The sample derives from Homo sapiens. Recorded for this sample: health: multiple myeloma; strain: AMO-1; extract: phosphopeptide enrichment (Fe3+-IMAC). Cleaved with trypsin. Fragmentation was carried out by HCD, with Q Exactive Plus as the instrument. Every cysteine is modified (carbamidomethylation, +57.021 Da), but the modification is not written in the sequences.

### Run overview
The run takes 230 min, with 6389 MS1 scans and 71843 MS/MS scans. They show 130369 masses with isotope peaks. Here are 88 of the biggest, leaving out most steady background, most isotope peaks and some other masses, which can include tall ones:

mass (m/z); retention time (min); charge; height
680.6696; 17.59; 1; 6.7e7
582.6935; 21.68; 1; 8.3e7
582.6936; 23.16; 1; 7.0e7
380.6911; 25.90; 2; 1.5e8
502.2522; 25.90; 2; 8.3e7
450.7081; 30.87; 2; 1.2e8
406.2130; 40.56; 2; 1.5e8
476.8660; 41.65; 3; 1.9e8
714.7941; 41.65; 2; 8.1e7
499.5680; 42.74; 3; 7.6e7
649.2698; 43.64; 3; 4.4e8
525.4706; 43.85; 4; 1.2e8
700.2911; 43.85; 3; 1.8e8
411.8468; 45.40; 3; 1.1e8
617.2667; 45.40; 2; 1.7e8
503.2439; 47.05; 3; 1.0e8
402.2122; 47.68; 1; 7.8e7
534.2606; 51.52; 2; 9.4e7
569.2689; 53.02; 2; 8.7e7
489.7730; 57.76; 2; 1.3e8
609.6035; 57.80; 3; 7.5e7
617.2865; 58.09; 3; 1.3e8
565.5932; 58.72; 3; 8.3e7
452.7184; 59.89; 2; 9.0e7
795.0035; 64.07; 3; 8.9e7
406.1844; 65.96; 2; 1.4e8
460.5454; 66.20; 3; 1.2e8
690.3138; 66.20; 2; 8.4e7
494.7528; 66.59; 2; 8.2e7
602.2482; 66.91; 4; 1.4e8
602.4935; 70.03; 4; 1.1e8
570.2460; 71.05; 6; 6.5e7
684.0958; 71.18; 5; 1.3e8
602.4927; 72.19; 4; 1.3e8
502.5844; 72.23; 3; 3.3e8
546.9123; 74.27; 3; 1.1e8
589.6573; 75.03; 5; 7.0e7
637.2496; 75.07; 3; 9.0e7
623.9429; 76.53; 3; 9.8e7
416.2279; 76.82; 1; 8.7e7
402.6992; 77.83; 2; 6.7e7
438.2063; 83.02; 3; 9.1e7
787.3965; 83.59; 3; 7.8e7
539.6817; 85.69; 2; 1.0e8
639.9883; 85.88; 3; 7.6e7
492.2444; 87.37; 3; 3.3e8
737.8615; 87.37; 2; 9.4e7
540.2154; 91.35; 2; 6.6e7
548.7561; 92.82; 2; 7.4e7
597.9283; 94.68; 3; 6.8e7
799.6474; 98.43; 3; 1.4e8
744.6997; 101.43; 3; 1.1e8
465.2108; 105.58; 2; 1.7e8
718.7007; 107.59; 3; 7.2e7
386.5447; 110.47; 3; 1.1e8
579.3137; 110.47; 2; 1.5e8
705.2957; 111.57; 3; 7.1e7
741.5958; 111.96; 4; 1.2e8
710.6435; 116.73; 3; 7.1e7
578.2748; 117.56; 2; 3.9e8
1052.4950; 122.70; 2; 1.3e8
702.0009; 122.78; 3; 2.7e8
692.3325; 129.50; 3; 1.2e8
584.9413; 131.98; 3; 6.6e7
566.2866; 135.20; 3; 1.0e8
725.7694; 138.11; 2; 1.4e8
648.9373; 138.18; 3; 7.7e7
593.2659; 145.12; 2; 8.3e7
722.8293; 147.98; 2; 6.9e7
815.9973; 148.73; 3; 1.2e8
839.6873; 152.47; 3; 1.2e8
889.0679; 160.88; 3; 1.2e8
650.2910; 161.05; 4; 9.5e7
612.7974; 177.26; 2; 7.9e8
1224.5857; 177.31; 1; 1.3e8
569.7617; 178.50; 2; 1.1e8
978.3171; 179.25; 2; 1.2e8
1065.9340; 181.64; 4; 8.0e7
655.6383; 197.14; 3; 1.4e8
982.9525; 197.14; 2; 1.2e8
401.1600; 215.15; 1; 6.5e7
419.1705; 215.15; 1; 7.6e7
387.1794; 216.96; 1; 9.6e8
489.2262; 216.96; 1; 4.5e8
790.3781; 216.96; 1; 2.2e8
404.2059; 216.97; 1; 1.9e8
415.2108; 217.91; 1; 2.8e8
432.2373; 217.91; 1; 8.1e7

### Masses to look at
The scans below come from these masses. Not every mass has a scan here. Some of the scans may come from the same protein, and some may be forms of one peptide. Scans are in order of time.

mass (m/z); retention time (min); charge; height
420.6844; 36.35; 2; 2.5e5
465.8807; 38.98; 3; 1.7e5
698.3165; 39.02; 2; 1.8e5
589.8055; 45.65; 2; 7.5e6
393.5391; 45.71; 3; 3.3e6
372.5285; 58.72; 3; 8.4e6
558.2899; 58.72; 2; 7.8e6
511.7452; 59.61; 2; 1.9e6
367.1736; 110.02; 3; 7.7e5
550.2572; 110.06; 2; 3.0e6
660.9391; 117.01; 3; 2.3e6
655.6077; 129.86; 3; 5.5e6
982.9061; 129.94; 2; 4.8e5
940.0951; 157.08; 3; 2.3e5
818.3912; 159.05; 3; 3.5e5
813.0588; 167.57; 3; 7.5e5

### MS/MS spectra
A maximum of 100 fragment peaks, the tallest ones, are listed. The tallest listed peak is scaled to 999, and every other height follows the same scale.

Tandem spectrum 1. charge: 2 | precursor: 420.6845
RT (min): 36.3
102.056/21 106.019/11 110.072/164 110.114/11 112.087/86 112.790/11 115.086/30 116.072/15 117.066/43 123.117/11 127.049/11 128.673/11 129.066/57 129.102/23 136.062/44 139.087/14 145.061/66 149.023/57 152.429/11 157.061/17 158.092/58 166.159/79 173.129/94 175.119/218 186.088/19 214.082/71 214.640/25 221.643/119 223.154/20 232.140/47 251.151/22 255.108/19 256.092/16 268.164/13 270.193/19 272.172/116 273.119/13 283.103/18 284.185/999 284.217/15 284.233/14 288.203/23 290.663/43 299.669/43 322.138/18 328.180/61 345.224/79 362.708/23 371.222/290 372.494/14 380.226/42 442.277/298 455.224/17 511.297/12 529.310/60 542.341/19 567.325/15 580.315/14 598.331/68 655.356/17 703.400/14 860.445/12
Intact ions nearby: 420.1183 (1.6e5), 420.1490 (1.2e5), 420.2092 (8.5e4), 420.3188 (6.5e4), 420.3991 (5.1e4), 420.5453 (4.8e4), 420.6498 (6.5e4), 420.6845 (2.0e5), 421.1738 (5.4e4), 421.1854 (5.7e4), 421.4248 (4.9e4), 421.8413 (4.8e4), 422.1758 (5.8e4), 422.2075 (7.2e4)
Matched peaks:
| m/z | ion |
|---|---|
| 175.12 | y1 +R |
| 288.20 | y2 +L |
| 345.22 | y3 +G |
| 442.28 | y4 +P |
| 221.64 | y4^2+ |
| 529.31 | y5 +S |
| 145.06 | b2 +SG |
| 158.09 | y1-17 |
| 270.19 | y2-18 |
| 511.30 | y5-18 |
| 598.33 | y6-98 |
| 299.67 | y6-98^2+ |
| 655.36 | y7-98 |
| 328.18 | y7-98^2+ |
| 127.05 | b2-18 |
| 214.08 | b3-98 |
| 117.07 | a2 |
| 268.16 | internal PGL |
| 112.09 | R-17 immonium |
Peptide candidates:
#1 SGS[+79.9663]SPGLR, probability 95%
Source protein: Serine/arginine repetitive matrix protein 2 (SRRM2, Q9UQ35)

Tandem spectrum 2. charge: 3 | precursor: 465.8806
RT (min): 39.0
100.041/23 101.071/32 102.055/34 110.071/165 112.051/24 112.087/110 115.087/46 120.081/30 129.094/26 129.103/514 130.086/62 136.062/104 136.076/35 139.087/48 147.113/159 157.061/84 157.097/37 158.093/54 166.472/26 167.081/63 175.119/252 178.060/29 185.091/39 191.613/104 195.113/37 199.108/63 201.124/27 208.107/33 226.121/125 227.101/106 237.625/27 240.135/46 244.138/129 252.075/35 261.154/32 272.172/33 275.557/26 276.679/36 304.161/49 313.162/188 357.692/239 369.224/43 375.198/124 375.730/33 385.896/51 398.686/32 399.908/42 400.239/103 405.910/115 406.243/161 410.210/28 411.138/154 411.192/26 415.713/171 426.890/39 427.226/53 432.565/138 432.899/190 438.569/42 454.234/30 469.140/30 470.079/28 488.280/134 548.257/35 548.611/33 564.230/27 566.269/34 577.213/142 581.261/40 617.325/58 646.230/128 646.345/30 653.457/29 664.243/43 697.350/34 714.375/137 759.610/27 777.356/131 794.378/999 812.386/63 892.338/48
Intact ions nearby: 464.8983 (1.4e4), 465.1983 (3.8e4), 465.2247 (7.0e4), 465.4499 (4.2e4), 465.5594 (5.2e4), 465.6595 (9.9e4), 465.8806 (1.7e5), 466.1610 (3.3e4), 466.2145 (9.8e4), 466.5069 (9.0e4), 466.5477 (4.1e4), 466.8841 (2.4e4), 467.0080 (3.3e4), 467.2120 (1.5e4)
Matched peaks:
| m/z | ion |
|---|---|
| 147.11 | y1 +K |
| 261.15 | y2 +N |
| 375.20 | y3 +N |
| 488.28 | y4 +L |
| 617.33 | y5 +E |
| 714.38 | y6 +P |
| 357.69 | y6^2+ |
| 244.14 | b2 +SR |
| 411.14 | b3 +S[+79.9663] |
| 129.10 | y1-18 |
| 130.09 | y1-17 |
| 697.35 | y6-17 |
| 313.16 | b3-98 |
| 410.21 | b4-98 |
| 577.21 | b5-18 |
| 664.24 | b6-18 |
| 102.06 | E immonium |
| 112.09 | R-17 immonium |
Peptide candidates:
#1 SRS[+79.9663]PSSPELNNK, probability 95%
Source protein: Serine/arginine repetitive matrix protein 2 (SRRM2, Q9UQ35)

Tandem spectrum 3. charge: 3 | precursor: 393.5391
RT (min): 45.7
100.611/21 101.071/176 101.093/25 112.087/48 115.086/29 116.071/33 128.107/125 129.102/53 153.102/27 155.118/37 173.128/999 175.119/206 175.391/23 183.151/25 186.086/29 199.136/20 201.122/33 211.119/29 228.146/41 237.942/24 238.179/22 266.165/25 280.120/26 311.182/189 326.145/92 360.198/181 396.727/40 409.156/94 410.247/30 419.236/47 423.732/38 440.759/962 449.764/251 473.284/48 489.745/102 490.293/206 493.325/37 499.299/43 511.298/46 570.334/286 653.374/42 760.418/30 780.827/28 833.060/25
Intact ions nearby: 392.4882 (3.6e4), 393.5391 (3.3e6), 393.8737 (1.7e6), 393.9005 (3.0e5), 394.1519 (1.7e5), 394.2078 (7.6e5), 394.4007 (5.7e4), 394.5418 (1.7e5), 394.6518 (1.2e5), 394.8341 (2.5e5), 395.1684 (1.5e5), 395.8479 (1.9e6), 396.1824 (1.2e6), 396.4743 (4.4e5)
Matched peaks:
| m/z | ion |
|---|---|
| 175.12 | y1 +R |
| 360.20 | y3 +GQ |
| 473.28 | y4 +L |
| 570.33 | y5 +P |
| 489.75 | y8^2+ +ART[+79.9663] |
| 201.12 | b2 +TV |
| 653.37 | y6-98 |
| 440.76 | y8-98^2+ |
| 490.29 | y9-98^2+ |
| 410.25 | b4-18 |
| 511.30 | b5-98 |
| 173.13 | a2 |
| 186.09 | internal GQ |
| 228.15 | internal AR |
| 409.16 | internal ART[+79.9663] |
| 101.07 | Q immonium |
| 112.09 | R-17 immonium |
Peptide candidates:
#1 TVART[+79.9663]PLGQR, probability 99%
Source protein: Serine/arginine repetitive matrix protein 2 (SRRM2, Q9UQ35)

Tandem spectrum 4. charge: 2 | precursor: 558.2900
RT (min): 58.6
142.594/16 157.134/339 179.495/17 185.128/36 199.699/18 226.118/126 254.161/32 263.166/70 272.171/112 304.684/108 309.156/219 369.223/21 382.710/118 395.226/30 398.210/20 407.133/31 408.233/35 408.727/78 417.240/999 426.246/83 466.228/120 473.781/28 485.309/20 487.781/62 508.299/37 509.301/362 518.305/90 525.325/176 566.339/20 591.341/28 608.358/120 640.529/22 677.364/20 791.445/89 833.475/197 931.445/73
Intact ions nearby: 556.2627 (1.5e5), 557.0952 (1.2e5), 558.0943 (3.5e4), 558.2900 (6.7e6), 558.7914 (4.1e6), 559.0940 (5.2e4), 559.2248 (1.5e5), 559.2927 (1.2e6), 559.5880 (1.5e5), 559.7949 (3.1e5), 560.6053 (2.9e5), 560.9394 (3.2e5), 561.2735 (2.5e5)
Matched peaks:
| m/z | ion |
|---|---|
| 272.17 | y2 +PR |
| 525.33 | y4 +PR |
| 263.17 | y4^2+ |
| 931.45 | y7 +PQT[+79.9663] |
| 466.23 | y7^2+ |
| 185.13 | b2 +AL |
| 254.16 | y2-18 |
| 508.30 | y4-17 |
| 608.36 | y5-98 |
| 304.68 | y5-98^2+ |
| 833.48 | y7-98 |
| 417.24 | y7-98^2+ |
| 473.78 | y8-98^2+ |
| 157.13 | a2 |
| 509.30 | precursor-98^2+ |
| 226.12 | internal PQ |
| 407.13 | internal PQT[+79.9663] |
Peptide candidates:
#1 ALPQT[+79.9663]PRPR, probability 99%
Source protein: Serine/arginine repetitive matrix protein 2 (SRRM2, Q9UQ35)

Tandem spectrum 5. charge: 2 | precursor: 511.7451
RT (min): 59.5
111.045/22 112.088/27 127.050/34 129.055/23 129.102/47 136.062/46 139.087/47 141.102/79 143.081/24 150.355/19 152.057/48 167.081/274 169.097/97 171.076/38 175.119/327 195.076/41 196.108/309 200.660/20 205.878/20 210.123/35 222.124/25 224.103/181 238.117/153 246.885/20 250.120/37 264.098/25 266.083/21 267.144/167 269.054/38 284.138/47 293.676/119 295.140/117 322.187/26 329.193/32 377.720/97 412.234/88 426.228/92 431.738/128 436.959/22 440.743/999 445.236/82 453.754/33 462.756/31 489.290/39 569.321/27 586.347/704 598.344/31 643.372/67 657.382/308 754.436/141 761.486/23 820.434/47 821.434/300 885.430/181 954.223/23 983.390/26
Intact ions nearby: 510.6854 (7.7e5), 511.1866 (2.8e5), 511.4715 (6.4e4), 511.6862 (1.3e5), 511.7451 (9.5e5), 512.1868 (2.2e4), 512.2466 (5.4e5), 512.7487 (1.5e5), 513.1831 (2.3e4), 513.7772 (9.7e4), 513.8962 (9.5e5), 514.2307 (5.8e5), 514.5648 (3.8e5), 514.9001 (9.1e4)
Matched peaks:
| m/z | ion |
|---|---|
| 175.12 | y1 +R |
| 489.29 | y3 +WK |
| 586.35 | y4 +P |
| 293.68 | y4^2+ |
| 657.38 | y5 +A |
| 329.19 | y5^2+ |
| 754.44 | y6 +P |
| 377.72 | y6^2+ |
| 269.05 | b2 +TS[+79.9663] |
| 569.32 | y4-17 |
| 412.23 | y7-98^2+ |
| 171.08 | b2-98 |
| 462.76 | precursor-98^2+ |
| 112.09 | R-17 immonium |
Peptide candidates:
#1 TS[+79.9663]PAPWKR, probability 95%
Source protein: Serine/arginine repetitive matrix protein 2 (SRRM2, Q9UQ35)

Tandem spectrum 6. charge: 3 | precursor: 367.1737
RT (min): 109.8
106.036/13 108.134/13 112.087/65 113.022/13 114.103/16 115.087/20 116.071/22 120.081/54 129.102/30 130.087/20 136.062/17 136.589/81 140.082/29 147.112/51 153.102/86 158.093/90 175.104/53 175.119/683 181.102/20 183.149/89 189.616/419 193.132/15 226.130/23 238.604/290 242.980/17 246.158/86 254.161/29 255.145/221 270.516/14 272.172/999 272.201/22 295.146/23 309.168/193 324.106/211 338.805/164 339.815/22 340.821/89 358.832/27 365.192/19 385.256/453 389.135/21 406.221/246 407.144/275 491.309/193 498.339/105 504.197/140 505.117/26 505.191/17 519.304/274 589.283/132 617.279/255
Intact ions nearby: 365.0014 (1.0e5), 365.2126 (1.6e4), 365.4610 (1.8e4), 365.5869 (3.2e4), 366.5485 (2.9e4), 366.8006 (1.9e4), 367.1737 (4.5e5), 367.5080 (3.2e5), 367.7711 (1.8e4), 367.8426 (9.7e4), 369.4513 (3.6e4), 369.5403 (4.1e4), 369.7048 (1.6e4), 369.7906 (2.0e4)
Matched peaks:
| m/z | ion |
|---|---|
| 175.12 | y1 +R |
| 272.17 | y2 +P |
| 136.59 | y2^2+ |
| 385.26 | y3 +L |
| 193.13 | y3^2+ |
| 498.34 | y4 +L |
| 324.11 | b2 +S[+79.9663]R |
| 505.12 | b3 +T[+79.9663] |
| 158.09 | y1-17 |
| 254.16 | y2-18 |
| 255.15 | y2-17 |
| 226.13 | b2-98 |
| 407.14 | b3-98 |
| 504.20 | b4-98 |
| 617.28 | b5-98 |
| 112.09 | R-17 immonium |
Peptide candidates:
#1 S[+79.9663]RT[+79.9663]PLLPR, probability 99%
Source protein: Serine/arginine repetitive matrix protein 2 (SRRM2, Q9UQ35)

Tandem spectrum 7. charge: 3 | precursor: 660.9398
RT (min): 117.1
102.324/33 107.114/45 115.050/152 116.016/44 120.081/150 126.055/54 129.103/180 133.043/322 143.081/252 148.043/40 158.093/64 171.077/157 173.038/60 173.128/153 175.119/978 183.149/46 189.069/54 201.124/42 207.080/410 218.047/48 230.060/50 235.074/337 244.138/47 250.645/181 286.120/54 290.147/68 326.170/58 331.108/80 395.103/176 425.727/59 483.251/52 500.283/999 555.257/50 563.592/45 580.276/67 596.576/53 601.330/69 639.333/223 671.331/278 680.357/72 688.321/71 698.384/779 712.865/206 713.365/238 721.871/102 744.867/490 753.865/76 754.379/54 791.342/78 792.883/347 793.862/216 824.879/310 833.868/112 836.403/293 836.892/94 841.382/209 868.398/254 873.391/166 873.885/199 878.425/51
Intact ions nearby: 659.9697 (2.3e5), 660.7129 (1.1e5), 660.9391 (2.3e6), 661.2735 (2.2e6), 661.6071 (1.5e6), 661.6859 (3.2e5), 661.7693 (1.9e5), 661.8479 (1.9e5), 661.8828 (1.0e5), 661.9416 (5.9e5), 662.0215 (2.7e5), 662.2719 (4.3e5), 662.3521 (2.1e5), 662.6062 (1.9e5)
Matched peaks:
| m/z | ion |
|---|---|
| 175.12 | y1 +R |
| 290.15 | y2 +D |
| 500.28 | y4 +PL |
| 250.65 | y4^2+ |
| 601.33 | y5 +T |
| 698.38 | y6 +P |
| 793.86 | y13^2+ |
| 235.07 | b2 +M[+15.9949]S |
| 395.10 | b3 +C |
| 158.09 | y1-17 |
| 483.25 | y4-17 |
| 671.33 | y12-98^2+ |
| 744.87 | y13-98^2+ |
| 824.88 | y14-98^2+ |
| 868.40 | y15-98^2+ |
| 171.08 | b2-64 |
| 331.11 | b3-64 |
| 207.08 | a2 |
| 244.14 | internal SR |
| 326.17 | internal PLD |
| 120.08 | F immonium |
| 133.04 | C(cam) immonium |
Peptide candidates:
#1 M[+15.9949]SCFSRPSM[+15.9949]S[+79.9663]PTPLDR, probability 80%
#2 M[+15.9949]SCFSRPS[+79.9663]M[+15.9949]SPTPLDR, probability 15%
#3 M[+15.9949]SCFS[+79.9663]RPSM[+15.9949]SPTPLDR, probability 5%
These differ only in where the modification sits.
Source protein: Serine/arginine repetitive matrix protein 2 (SRRM2, Q9UQ35)

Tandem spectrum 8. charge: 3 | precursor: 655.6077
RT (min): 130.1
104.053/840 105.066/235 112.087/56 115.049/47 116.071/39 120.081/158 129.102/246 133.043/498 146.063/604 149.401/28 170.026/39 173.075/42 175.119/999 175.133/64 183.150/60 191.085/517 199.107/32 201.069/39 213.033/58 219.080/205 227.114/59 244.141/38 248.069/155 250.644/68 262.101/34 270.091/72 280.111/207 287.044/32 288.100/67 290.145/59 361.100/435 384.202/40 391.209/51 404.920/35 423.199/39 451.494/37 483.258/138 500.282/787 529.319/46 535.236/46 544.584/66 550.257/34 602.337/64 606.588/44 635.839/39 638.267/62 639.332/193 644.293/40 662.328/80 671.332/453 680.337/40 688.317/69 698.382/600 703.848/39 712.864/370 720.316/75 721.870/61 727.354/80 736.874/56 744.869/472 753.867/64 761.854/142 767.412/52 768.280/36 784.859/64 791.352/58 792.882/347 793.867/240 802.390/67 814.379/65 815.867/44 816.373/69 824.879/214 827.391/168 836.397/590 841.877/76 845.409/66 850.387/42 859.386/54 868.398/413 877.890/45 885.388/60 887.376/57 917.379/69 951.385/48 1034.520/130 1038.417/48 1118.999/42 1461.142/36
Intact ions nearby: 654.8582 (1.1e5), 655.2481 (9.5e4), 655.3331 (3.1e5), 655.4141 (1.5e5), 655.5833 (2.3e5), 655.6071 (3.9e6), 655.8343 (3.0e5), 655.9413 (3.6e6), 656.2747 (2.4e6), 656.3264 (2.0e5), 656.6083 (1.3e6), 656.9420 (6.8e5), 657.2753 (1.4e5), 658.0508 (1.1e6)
Matched peaks:
| m/z | ion |
|---|---|
| 175.12 | y1 +R |
| 290.15 | y2 +D |
| 500.28 | y4 +PL |
| 250.64 | y4^2+ |
| 698.38 | y6 +PT |
| 720.32 | y12^2+ |
| 917.38 | y15^2+ +SCF |
| 219.08 | b2 +MS |
| 483.26 | y4-17 |
| 384.20 | y7-98^2+ |
| 671.33 | y12-98^2+ |
| 688.32 | y12-64^2+ |
| 744.87 | y13-98^2+ |
| 824.88 | y14-98^2+ |
| 868.40 | y15-98^2+ |
| 885.39 | y15-64^2+ |
| 201.07 | b2-18 |
| 361.10 | b3-18 |
| 191.09 | a2 |
| 199.11 | internal PT |
| 244.14 | internal SR |
| 248.07 | internal SC |
| 391.21 | internal FSR |
| 104.05 | M immonium |
| 112.09 | R-17 immonium |
| 120.08 | F immonium |
| 133.04 | C(cam) immonium |
Peptide candidates:
#1 MSCFSRPSM[+15.9949]S[+79.9663]PTPLDR, probability 95%
Source protein: Serine/arginine repetitive matrix protein 2 (SRRM2, Q9UQ35)

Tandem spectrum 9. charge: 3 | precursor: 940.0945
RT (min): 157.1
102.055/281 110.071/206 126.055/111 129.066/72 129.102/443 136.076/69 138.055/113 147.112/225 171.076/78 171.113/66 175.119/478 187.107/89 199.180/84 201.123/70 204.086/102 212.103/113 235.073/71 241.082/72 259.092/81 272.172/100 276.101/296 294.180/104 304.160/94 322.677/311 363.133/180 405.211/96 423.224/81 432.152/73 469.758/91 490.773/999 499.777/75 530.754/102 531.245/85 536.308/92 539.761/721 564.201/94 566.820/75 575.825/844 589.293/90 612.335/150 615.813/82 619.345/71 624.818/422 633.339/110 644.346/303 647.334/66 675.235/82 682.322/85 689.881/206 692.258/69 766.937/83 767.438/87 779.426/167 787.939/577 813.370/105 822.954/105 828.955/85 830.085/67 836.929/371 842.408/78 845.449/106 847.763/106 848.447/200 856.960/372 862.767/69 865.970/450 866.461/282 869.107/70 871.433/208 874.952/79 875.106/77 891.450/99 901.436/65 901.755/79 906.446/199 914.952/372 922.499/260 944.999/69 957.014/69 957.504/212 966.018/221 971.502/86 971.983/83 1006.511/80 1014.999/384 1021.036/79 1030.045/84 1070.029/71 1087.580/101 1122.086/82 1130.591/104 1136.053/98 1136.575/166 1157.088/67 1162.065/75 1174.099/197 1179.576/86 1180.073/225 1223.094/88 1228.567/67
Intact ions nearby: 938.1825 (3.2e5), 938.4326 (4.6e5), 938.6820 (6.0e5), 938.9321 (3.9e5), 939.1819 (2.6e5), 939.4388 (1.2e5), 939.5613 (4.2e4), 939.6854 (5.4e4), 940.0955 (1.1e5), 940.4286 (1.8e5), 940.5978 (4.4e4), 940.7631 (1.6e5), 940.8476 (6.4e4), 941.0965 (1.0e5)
Matched peaks:
| m/z | ion |
|---|---|
| 175.12 | y1 +R |
| 304.16 | y2 +E |
| 644.35 | y5 +PSR |
| 322.68 | y5^2+ |
| 539.76 | y8^2+ +PRT[+79.9663] |
| 589.29 | y9^2+ +V |
| 624.82 | y10^2+ +A |
| 682.32 | y11^2+ +D |
| 836.93 | y14^2+ +PVL |
| 1228.57 | y21^2+ |
| 129.07 | b2 +AG |
| 276.10 | b3 +M[+15.9949] |
| 363.13 | b4 +S |
| 564.20 | b6 +SN |
| 692.26 | b7 +Q |
| 490.77 | y8-98^2+ |
| 530.75 | y8-18^2+ |
| 531.25 | y8-17^2+ |
| 575.83 | y10-98^2+ |
| 615.81 | y10-18^2+ |
| 633.34 | y11-98^2+ |
| 689.88 | y12-98^2+ |
| 787.94 | y14-98^2+ |
| 871.43 | y15-98^2+ |
| 914.95 | y16-98^2+ |
| 971.50 | y17-98^2+ |
| 1136.05 | y20-98^2+ |
| 1179.58 | y21-98^2+ |
| 1223.09 | y22-98^2+ |
| 212.10 | b3-64 |
| 432.15 | b5-18 |
| 675.24 | b7-17 |
| 171.11 | internal AV |
| 201.12 | internal SI |
| 235.07 | internal M[+15.9949]S |
| 102.06 | E immonium |
| 1180.07 | y21-98^2+ 13C |
Peptide candidates:
#1 AGM[+15.9949]SSNQSISS[+79.9663]PVLDAVPRT[+79.9663]PSRER, probability 98%
Source protein: Serine/arginine repetitive matrix protein 2 (SRRM2, Q9UQ35)

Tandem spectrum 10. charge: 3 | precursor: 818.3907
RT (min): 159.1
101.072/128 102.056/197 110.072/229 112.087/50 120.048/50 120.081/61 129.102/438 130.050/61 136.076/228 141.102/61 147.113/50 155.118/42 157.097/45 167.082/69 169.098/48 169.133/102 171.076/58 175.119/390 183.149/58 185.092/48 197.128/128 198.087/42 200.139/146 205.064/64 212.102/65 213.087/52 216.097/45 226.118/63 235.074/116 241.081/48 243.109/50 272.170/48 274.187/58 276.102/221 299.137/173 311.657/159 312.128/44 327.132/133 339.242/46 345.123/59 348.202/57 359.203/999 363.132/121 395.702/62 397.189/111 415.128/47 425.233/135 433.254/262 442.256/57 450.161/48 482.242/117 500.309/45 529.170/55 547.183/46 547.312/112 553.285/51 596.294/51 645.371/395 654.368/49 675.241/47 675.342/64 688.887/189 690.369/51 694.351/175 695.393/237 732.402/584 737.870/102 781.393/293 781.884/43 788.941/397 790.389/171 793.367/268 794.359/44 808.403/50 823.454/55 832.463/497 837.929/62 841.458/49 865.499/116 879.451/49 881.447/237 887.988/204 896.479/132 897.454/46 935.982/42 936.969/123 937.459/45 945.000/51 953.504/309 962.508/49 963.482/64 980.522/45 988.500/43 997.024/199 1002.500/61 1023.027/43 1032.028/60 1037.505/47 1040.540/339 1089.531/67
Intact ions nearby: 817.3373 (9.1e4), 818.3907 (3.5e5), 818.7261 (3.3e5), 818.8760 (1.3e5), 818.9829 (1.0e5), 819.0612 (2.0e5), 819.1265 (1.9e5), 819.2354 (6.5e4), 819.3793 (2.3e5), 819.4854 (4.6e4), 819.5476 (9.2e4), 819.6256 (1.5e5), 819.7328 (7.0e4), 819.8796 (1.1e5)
Against scan 9, the neutral mass is about 365.11 Da lighter. The peaks in common include scan 9's b3, b4 and y1.
Matched peaks:
| m/z | ion |
|---|---|
| 175.12 | y1 +R |
| 359.20 | y3 +PS |
| 793.37 | y6 +PRT[+79.9663] |
| 397.19 | y6^2+ |
| 963.48 | y8 +AV |
| 482.24 | y8^2+ |
| 596.29 | y10^2+ +LD |
| 694.35 | y12^2+ +PV |
| 737.87 | y13^2+ +S |
| 781.39 | y14^2+ +S |
| 837.93 | y15^2+ +I |
| 881.45 | y16^2+ +S |
| 1002.50 | y18^2+ +NQ |
| 1089.53 | y20^2+ +SS |
| 276.10 | b3 +AGM[+15.9949] |
| 363.13 | b4 +S |
| 450.16 | b5 +S |
| 695.39 | y6-98 |
| 348.20 | y6-98^2+ |
| 865.50 | y8-98 |
| 433.25 | y8-98^2+ |
| 980.52 | y9-98 |
| 547.31 | y10-98^2+ |
| 645.37 | y12-98^2+ |
| 688.89 | y13-98^2+ |
| 732.40 | y14-98^2+ |
| 788.94 | y15-98^2+ |
| 832.46 | y16-98^2+ |
| 896.48 | y17-98^2+ |
| 936.97 | y17-17^2+ |
| 953.50 | y18-98^2+ |
| 997.02 | y19-98^2+ |
| 1037.51 | y19-17^2+ |
| 1040.54 | y20-98^2+ |
| 212.10 | b3-64 |
| 345.12 | b4-18 |
| 547.18 | b6-17 |
| 675.24 | b7-17 |
| 101.07 | a2 |
| 157.10 | internal SP-28 |
| 167.08 | internal SP-18 |
| 169.13 | internal PV-28 |
| 185.09 | internal SP |
| 197.13 | internal PV |
| 198.09 | internal QS-18 |
| 205.06 | internal GM[+15.9949] |
| 216.10 | internal QS |
| 235.07 | internal M[+15.9949]S |
| 243.11 | internal NQ |
| 112.09 | R-17 immonium |
Peptide candidates:
#1 AGM[+15.9949]SSNQSISSPVLDAVPRT[+79.9663]PSR, probability 98%
Source protein: Serine/arginine repetitive matrix protein 2 (SRRM2, Q9UQ35)

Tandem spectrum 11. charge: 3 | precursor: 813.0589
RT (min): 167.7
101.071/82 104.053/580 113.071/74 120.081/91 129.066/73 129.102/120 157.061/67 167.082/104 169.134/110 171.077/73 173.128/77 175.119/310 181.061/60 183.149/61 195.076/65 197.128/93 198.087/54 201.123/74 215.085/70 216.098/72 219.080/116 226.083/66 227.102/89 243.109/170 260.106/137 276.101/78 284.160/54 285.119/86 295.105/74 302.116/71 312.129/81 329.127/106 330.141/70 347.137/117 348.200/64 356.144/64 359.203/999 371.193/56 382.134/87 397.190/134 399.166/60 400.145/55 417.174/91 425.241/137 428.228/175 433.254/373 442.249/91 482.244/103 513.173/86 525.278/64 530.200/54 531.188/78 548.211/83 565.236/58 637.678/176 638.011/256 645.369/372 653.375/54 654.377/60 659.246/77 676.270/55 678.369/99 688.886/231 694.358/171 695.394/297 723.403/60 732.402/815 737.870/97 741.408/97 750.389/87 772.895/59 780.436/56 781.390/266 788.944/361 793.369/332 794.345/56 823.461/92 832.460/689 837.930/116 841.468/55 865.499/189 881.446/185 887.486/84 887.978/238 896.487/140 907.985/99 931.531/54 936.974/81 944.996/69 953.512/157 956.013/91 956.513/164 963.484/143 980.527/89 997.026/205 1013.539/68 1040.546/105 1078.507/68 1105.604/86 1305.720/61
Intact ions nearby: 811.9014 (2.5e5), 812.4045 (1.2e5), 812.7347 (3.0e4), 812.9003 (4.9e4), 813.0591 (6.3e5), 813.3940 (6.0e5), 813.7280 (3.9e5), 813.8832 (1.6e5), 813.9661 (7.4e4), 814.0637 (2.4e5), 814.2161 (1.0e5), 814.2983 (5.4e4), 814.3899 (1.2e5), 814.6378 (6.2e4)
Compared with scan 10, the neutral mass is about 16.00 Da lighter. Shared peaks include that scan's y6^2+, y8, y8^2+, y12^2+, y13^2+, y14^2+, y15^2+ and y16^2+. Shifted by that mass: scan 10's b3 to 260.11, b4 to 347.14.
Matched peaks:
| m/z | ion |
|---|---|
| 175.12 | y1 +R |
| 359.20 | y3 +PS |
| 793.37 | y6 +PRT[+79.9663] |
| 397.19 | y6^2+ |
| 963.48 | y8 +AV |
| 482.24 | y8^2+ |
| 1078.51 | y9 +D |
| 694.36 | y12^2+ +PVL |
| 737.87 | y13^2+ +S |
| 781.39 | y14^2+ +S |
| 837.93 | y15^2+ +I |
| 881.45 | y16^2+ +S |
| 129.07 | b2 +AG |
| 260.11 | b3 +M |
| 347.14 | b4 +S |
| 548.21 | b6 +SN |
| 676.27 | b7 +Q |
| 442.25 | y4-98 |
| 695.39 | y6-98 |
| 348.20 | y6-98^2+ |
| 865.50 | y8-98 |
| 433.25 | y8-98^2+ |
| 980.53 | y9-98 |
| 645.37 | y12-98^2+ |
| 688.89 | y13-98^2+ |
| 732.40 | y14-98^2+ |
| 788.94 | y15-98^2+ |
| 832.46 | y16-98^2+ |
| 896.49 | y17-98^2+ |
| 936.97 | y17-17^2+ |
| 953.51 | y18-98^2+ |
| 997.03 | y19-98^2+ |
| 1040.55 | y20-98^2+ |
| 329.13 | b4-18 |
| 530.20 | b6-18 |
| 531.19 | b6-17 |
| 659.25 | b7-17 |
| 101.07 | a2 |
| 169.13 | internal PV-28 |
| 173.13 | internal SI-28 |
| 197.13 | internal PV |
| 198.09 | internal QS-18 |
| 201.12 | internal SI |
| 216.10 | internal QS |
| 219.08 | internal MS |
| 243.11 | internal NQ |
| 276.10 | internal GMS |
| 284.16 | internal SPV |
| 312.13 | internal SNQ-18 |
| 330.14 | internal SNQ |
| 371.19 | internal SSPV |
| 417.17 | internal SSNQ |
| 425.24 | internal PVLD |
| 104.05 | M immonium |
Peptide candidates:
#1 AGMSSNQSISSPVLDAVPRT[+79.9663]PSR, probability 98%
Source protein: Serine/arginine repetitive matrix protein 2 (SRRM2, Q9UQ35)

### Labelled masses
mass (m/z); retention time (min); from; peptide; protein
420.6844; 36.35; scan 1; SGS[+79.9663]SPGLR; SRRM2
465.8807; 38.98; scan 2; SRS[+79.9663]PSSPELNNK; SRRM2
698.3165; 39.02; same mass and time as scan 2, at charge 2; SRS[+79.9663]PSSPELNNK; SRRM2
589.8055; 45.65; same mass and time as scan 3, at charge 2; TVART[+79.9663]PLGQR; SRRM2
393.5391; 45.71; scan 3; TVART[+79.9663]PLGQR; SRRM2
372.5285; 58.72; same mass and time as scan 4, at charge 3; ALPQT[+79.9663]PRPR; SRRM2
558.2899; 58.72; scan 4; ALPQT[+79.9663]PRPR; SRRM2
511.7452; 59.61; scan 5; TS[+79.9663]PAPWKR; SRRM2
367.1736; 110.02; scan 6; S[+79.9663]RT[+79.9663]PLLPR; SRRM2
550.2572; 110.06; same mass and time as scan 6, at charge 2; S[+79.9663]RT[+79.9663]PLLPR; SRRM2
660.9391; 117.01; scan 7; M[+15.9949]SCFSRPSM[+15.9949]S[+79.9663]PTPLDR (site uncertain); SRRM2
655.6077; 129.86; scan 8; MSCFSRPSM[+15.9949]S[+79.9663]PTPLDR; SRRM2
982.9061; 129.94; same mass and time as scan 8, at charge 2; MSCFSRPSM[+15.9949]S[+79.9663]PTPLDR; SRRM2
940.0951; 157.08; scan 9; AGM[+15.9949]SSNQSISS[+79.9663]PVLDAVPRT[+79.9663]PSRER; SRRM2
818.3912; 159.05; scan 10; AGM[+15.9949]SSNQSISSPVLDAVPRT[+79.9663]PSR; SRRM2
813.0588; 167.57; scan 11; AGMSSNQSISSPVLDAVPRT[+79.9663]PSR; SRRM2

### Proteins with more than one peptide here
- Scans 1, 2, 3, 4, 5, 6, 7, 8, 9, 10 and 11: 9 peptides of Serine/arginine repetitive matrix protein 2 (SRRM2, Q9UQ35). These scans cover residues 1394-1418, 1441-1448, 1488-1508, 1527-1536, 1856-1863, 2032-2039 and 2114-2129 of its 2752 residues.